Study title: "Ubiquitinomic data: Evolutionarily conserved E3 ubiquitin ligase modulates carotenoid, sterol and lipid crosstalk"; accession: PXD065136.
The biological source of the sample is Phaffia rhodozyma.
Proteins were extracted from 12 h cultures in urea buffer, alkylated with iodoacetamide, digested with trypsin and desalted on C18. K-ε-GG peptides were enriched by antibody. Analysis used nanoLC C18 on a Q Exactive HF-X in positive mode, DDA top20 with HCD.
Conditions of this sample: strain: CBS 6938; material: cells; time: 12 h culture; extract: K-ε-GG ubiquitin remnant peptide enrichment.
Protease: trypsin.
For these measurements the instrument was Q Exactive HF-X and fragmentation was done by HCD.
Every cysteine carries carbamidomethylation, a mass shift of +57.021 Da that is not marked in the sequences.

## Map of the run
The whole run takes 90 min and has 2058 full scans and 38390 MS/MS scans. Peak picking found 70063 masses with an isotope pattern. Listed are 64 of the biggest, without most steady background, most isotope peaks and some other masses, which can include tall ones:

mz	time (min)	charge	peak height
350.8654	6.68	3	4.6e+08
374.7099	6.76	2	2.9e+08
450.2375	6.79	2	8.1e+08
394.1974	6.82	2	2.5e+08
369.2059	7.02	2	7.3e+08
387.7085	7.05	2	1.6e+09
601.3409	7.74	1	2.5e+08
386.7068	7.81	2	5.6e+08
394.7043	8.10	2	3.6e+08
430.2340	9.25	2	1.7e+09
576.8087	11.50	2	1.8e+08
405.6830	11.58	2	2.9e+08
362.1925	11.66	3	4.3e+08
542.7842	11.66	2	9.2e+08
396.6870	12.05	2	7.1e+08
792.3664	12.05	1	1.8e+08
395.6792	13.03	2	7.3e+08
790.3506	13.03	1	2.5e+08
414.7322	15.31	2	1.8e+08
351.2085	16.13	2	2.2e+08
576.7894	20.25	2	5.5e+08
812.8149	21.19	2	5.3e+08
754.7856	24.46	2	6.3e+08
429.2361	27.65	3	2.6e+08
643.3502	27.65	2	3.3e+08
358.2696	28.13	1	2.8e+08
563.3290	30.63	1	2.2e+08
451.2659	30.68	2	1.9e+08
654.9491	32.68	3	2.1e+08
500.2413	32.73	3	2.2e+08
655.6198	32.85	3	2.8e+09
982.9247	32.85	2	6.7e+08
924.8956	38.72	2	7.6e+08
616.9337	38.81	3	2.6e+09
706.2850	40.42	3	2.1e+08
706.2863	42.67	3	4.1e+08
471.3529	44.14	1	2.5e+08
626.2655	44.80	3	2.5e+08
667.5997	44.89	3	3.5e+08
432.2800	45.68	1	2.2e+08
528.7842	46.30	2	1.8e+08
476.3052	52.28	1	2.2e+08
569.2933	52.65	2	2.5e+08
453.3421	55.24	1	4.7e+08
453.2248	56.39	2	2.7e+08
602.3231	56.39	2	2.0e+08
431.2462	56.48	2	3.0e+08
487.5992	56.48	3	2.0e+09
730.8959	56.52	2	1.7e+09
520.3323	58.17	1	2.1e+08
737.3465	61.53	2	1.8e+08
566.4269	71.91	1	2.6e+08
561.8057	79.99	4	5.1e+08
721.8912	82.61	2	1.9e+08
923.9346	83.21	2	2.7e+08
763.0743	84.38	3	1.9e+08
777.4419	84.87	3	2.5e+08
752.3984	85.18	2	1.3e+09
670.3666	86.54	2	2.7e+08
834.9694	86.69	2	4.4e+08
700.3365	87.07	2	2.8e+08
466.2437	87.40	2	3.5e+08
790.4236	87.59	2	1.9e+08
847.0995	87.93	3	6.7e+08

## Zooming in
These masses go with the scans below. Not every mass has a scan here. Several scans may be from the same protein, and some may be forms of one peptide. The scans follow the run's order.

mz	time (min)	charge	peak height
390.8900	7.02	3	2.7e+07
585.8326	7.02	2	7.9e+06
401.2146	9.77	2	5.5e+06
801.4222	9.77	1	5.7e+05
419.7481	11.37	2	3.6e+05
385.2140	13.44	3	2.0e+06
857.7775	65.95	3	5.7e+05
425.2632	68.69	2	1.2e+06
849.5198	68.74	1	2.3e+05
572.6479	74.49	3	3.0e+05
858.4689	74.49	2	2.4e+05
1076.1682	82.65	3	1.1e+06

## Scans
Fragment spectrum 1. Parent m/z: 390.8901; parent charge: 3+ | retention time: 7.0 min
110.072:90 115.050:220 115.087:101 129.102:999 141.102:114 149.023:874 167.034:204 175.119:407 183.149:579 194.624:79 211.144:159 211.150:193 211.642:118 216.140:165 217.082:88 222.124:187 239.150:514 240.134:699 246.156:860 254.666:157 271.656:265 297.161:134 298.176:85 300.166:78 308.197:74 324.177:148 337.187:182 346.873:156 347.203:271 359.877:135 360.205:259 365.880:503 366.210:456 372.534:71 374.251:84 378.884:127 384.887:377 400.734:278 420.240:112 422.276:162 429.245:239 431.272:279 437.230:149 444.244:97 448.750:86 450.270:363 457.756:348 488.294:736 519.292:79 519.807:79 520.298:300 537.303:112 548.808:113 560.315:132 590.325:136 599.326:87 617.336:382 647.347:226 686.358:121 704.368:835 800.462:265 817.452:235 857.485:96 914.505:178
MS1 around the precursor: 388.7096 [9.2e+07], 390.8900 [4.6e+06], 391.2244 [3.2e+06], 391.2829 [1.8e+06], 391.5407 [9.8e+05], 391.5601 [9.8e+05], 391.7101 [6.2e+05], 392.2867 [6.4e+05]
Plausible peptides:
- QKPLSEK(+114.04)AR (confident)
Protein: Proteins containing regions of low-complexity (A0A0F7SSA7, Phaffia rhodozyma)
Assignments: 175.119 -> y1; 183.149 -> int. PL-CO; 211.144 -> int. PL; 217.082 -> int. SE; 239.150 -> b2-H2O; 240.134 -> b2-NH3; 246.156 -> y2; 298.176 -> int. PLS; 300.166 -> y4-H2O++; 337.187 -> b3-NH3; 384.887 -> precursor-H2O+++; 448.750 -> y7-H2O++; 450.270 -> b4-NH3; 457.756 -> y7++; 488.294 -> y3; 537.303 -> b5-NH3; 599.326 -> y4-H2O; 617.336 -> y4; 686.358 -> y5-H2O; 704.368 -> y5; 817.452 -> y6; 914.505 -> y7

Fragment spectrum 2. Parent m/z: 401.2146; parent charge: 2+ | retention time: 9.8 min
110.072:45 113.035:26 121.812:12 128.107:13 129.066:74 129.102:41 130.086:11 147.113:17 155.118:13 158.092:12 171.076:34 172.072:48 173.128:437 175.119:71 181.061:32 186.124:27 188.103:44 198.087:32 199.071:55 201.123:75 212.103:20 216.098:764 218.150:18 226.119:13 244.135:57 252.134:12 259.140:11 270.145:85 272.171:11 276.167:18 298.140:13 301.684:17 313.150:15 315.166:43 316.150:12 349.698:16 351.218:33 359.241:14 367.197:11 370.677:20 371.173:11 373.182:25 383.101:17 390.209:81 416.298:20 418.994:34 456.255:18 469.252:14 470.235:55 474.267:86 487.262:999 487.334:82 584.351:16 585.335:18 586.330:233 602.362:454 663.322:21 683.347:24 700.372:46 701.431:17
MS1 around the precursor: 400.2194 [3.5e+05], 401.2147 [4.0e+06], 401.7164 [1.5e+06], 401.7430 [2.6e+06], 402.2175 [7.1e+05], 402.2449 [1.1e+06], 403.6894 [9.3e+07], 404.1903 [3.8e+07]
Plausible peptides:
- TNVPNTR (fairly confident)
Protein: AMP deaminase (A0A0F7SNI5, Phaffia rhodozyma)
Assignments: 158.092 -> y1-NH3; 175.119 -> y1; 188.103 -> a2; 198.087 -> b2-H2O; 199.071 -> b2-NH3; 212.103 -> int. PN; 216.098 -> b2; 244.135 -> y4++; 259.140 -> y2-NH3; 276.167 -> y2; 298.140 -> b3-NH3; 313.150 -> int. PNT; 315.166 -> b3; 373.182 -> y3-NH3; 390.209 -> y3; 469.252 -> y4-H2O; 470.235 -> y4-NH3; 487.262 -> y4; 586.330 -> y5; 683.347 -> y6-NH3; 700.372 -> y6

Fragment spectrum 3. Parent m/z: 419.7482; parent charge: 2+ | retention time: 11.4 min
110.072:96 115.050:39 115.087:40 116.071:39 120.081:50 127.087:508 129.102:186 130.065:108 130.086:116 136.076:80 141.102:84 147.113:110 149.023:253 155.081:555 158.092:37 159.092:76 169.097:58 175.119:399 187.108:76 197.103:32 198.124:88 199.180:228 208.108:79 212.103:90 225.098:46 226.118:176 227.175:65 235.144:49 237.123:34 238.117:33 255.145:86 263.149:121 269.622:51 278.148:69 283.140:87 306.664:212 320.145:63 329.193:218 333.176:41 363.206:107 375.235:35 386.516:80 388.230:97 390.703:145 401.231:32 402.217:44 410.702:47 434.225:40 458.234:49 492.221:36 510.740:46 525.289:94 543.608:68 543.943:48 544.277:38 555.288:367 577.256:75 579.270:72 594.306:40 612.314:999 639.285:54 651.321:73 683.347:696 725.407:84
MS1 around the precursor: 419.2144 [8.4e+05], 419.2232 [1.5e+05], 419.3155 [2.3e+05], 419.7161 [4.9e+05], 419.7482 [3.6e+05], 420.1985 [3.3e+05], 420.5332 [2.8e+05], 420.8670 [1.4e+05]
Plausible peptides:
- LLSHNVR (confident)
Protein: AMP deaminase (A0A0F7SNI5, Phaffia rhodozyma)
Assignments: 110.072 -> H immonium; 158.092 -> y1-NH3; 175.119 -> y1; 199.180 -> a2; 227.175 -> b2; 263.149 -> y4++; 306.664 -> y5++; 363.206 -> y6++; 388.230 -> y3; 525.289 -> y4; 594.306 -> y5-H2O; 612.314 -> y5; 725.407 -> y6

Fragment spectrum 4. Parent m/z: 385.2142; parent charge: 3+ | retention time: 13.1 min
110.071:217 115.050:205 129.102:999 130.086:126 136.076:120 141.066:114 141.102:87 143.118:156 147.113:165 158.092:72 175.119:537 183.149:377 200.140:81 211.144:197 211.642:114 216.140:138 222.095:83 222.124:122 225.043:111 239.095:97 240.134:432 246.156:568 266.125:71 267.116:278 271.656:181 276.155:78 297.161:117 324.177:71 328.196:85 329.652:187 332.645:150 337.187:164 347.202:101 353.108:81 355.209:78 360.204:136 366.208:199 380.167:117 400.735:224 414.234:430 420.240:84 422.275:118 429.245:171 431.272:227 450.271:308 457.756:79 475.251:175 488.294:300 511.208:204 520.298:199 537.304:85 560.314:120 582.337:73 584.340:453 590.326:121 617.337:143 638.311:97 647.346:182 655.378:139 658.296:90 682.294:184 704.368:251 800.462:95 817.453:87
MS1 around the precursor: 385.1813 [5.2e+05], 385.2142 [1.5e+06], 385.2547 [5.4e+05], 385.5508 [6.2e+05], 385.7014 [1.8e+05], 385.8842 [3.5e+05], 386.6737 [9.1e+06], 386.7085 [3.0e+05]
Relative to scan 1, this peptide measures about 17.03 Da lighter. Shared peaks include scan 1's y1, y2, y3, y4, y5, y6 and y7++.
Plausible peptides:
- (-17.03)-QKPLSEK(+114.04)AR (confident)
Protein: Proteins containing regions of low-complexity (A0A0F7SSA7, Phaffia rhodozyma)
Assignments: 158.092 -> y1-NH3; 175.119 -> y1; 222.124 -> b2-H2O; 240.134 -> b2; 246.156 -> y2; 337.187 -> b3; 422.275 -> a4; 450.271 -> b4; 457.756 -> y7++; 488.294 -> y3; 537.304 -> b5; 617.337 -> y4; 704.368 -> y5; 817.453 -> y6

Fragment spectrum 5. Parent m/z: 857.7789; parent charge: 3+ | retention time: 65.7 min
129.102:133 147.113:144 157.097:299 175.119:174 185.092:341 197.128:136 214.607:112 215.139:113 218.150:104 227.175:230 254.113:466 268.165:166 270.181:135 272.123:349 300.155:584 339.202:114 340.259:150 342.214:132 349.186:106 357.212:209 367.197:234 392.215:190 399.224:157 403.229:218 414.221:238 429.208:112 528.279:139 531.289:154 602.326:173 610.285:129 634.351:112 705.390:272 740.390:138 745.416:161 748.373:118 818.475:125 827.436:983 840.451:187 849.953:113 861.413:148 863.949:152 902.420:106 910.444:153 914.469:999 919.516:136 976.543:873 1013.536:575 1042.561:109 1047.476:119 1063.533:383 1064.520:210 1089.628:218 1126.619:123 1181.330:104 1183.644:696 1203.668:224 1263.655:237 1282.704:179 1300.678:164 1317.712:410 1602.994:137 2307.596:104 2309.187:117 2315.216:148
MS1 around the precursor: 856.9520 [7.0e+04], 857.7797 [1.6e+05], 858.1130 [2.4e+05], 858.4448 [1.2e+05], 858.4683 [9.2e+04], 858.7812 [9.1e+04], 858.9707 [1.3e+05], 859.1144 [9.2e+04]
Plausible peptides:
- SPSIGGSFQGEK(+114.04)VGLVSPQAQGQAK (confident)
Protein: Regulator of G protein signalling superfamily (A0A0F7SGX8, Phaffia rhodozyma)
Assignments: 129.102 -> y1-H2O; 147.113 -> y1; 157.097 -> a2; 185.092 -> b2; 218.150 -> y2; 254.113 -> b3-H2O; 270.181 -> int. VGL; 272.123 -> b3; 342.214 -> int. K(+114.04)V; 357.212 -> int. GLVS; 367.197 -> b4-H2O; 403.229 -> y4; 414.221 -> y8++; 429.208 -> int. GEK(+114.04); 528.279 -> int. GEK(+114.04)V; 531.289 -> y5; 602.326 -> y6; 827.436 -> y8; 861.413 -> b9; 863.949 -> b17-H2O++; 914.469 -> y9; 1013.536 -> y10; 1047.476 -> b11; 1126.619 -> y11; 1183.644 -> y12; 1282.704 -> y13

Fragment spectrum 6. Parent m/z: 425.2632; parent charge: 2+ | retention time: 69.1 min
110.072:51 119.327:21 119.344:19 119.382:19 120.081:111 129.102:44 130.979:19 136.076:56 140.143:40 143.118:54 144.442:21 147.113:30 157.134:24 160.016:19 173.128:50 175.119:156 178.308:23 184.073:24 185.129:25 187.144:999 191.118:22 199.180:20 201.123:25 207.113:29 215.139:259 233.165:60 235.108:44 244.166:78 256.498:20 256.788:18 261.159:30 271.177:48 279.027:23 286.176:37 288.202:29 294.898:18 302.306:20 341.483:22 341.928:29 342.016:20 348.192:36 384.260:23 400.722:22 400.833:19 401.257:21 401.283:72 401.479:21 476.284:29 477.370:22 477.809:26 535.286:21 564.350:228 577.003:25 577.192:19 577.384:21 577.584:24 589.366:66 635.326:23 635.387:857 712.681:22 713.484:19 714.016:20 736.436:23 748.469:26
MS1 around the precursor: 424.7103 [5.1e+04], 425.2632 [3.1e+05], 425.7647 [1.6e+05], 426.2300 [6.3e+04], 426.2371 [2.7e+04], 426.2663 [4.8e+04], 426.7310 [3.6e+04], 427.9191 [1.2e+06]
Plausible peptides:
- TLAYLLR (confident)
Protein: 2'-phosphotransferase (A0A0F7SGS4, Phaffia rhodozyma)
Assignments: 136.076 -> Y immonium; 157.134 -> int. LA-CO; 175.119 -> y1; 185.129 -> int. LA; 187.144 -> a2; 207.113 -> int. AY-CO; 215.139 -> b2; 235.108 -> int. AY; 271.177 -> y2-NH3; 286.176 -> b3; 288.202 -> y2; 348.192 -> int. LAY; 384.260 -> y3-NH3; 401.283 -> y3; 564.350 -> y4; 635.387 -> y5; 748.469 -> y6

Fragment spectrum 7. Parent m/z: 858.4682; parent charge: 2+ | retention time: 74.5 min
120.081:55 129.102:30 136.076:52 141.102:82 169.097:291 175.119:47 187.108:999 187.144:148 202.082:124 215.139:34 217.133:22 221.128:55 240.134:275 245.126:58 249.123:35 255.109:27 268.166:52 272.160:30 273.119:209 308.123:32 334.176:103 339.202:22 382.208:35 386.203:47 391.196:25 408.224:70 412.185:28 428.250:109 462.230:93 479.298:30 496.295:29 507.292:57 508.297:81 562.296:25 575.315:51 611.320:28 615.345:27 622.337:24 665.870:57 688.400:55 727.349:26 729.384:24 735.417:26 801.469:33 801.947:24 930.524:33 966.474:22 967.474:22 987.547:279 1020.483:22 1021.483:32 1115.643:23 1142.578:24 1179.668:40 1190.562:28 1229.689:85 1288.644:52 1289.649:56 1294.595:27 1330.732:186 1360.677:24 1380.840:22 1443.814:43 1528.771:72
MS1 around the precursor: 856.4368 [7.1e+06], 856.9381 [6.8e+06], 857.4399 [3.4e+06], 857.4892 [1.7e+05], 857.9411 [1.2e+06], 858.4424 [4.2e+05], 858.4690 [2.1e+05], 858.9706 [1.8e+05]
Plausible peptides:
- NSAITK(+114.04)GELLLSAER (confident)
Protein: Regulator of G protein signalling superfamily (A0A0F7SGX8, Phaffia rhodozyma)
Assignments: 175.119 -> y1; 202.082 -> b2; 245.126 -> a3; 255.109 -> b3-H2O; 272.160 -> int. SAI; 273.119 -> b3; 386.203 -> b4; 462.230 -> y4; 575.315 -> y5; 615.345 -> y10++; 665.870 -> y11++; 688.400 -> y6; 729.384 -> b6; 930.524 -> y8; 987.547 -> y9; 1229.689 -> y10; 1330.732 -> y11; 1443.814 -> y12

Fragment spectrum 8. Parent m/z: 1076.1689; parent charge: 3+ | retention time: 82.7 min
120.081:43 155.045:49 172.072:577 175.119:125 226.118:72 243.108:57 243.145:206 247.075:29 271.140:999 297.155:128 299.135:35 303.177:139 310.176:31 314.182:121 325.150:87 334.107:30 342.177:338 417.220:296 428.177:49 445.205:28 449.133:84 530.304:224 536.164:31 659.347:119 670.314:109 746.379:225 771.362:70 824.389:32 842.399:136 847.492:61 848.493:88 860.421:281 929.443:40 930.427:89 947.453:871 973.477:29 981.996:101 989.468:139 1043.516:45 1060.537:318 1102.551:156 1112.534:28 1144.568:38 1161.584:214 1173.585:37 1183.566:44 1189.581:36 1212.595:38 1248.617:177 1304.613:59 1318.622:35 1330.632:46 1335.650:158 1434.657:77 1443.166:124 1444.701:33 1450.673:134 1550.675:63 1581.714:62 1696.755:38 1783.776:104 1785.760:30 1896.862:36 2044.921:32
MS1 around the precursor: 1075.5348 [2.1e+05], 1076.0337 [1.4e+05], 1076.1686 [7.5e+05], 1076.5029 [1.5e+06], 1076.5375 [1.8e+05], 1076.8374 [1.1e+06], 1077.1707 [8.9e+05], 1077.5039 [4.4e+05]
Plausible peptides:
- GNVAPSNEK(+114.04)TAFLSDMDSSTLSNSELNQR (confident)
Protein: Proteins containing regions of low-complexity (A0A0F7SSA7, Phaffia rhodozyma)
Assignments: 120.081 -> F immonium; 155.045 -> b2-NH3; 172.072 -> b2; 175.119 -> y1; 243.108 -> int. NQ; 243.145 -> a3; 247.075 -> int. DM; 271.140 -> b3; 299.135 -> int. PSN; 303.177 -> y2; 314.182 -> a4; 325.150 -> b4-NH3; 334.107 -> int. SDM; 342.177 -> b4; 417.220 -> y3; 428.177 -> int. PSNE; 449.133 -> int. SDMD; 530.304 -> y4; 659.347 -> y5; 670.314 -> int. PSNEK(+114.04); 746.379 -> y6; 771.362 -> int. PSNEK(+114.04)T; 860.421 -> y7; 929.443 -> y8-H2O; 930.427 -> y8-NH3; 947.453 -> y8; 1043.516 -> y9-NH3; 1060.537 -> y9; 1112.534 -> b10; 1144.568 -> y10-NH3; 1161.584 -> y10; 1183.566 -> b11; 1248.617 -> y11; 1318.622 -> y12-NH3; 1330.632 -> b12; 1335.650 -> y12; 1434.657 -> y25-NH3++; 1443.166 -> y25++; 1450.673 -> y13; 1581.714 -> y14; 1696.755 -> y15; 1783.776 -> y16; 1896.862 -> y17

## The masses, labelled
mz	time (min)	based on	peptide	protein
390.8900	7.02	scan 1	QKPLSEK(+114.04)AR	Proteins containing regions of low-complexity (A0A0F7SSA7)
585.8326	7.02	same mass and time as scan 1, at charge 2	QKPLSEK(+114.04)AR	Proteins containing regions of low-complexity (A0A0F7SSA7)
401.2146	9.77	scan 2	TNVPNTR	AMP deaminase (A0A0F7SNI5)
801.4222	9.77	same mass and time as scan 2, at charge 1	TNVPNTR	AMP deaminase (A0A0F7SNI5)
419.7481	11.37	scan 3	LLSHNVR	AMP deaminase (A0A0F7SNI5)
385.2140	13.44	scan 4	(-17.03)-QKPLSEK(+114.04)AR	Proteins containing regions of low-complexity (A0A0F7SSA7)
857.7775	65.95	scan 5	SPSIGGSFQGEK(+114.04)VGLVSPQAQGQAK	Regulator of G protein signalling superfamily (A0A0F7SGX8)
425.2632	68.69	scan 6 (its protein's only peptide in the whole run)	TLAYLLR	2'-phosphotransferase (A0A0F7SGS4) (rests on one peptide)
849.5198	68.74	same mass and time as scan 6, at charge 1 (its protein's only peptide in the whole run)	TLAYLLR	2'-phosphotransferase (A0A0F7SGS4) (rests on one peptide)
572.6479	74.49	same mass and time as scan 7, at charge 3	NSAITK(+114.04)GELLLSAER	Regulator of G protein signalling superfamily (A0A0F7SGX8)
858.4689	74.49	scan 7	NSAITK(+114.04)GELLLSAER	Regulator of G protein signalling superfamily (A0A0F7SGX8)
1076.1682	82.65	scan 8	GNVAPSNEK(+114.04)TAFLSDMDSSTLSNSELNQR	Proteins containing regions of low-complexity (A0A0F7SSA7)

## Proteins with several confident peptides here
- Scans 1, 4 and 8: 2 peptides of Proteins containing regions of low-complexity (A0A0F7SSA7, Phaffia rhodozyma). These scans cover residues 673-701 and 739-747 of its 967 residues.
- Scans 2 and 3: 2 peptides of AMP deaminase (A0A0F7SNI5, Phaffia rhodozyma). These scans cover residues 464-470 and 733-739 of its 1037 residues.
- Scans 5 and 7: 2 peptides of Regulator of G protein signalling superfamily (A0A0F7SGX8, Phaffia rhodozyma). These scans cover residues 173-197 and 238-252 of its 451 residues.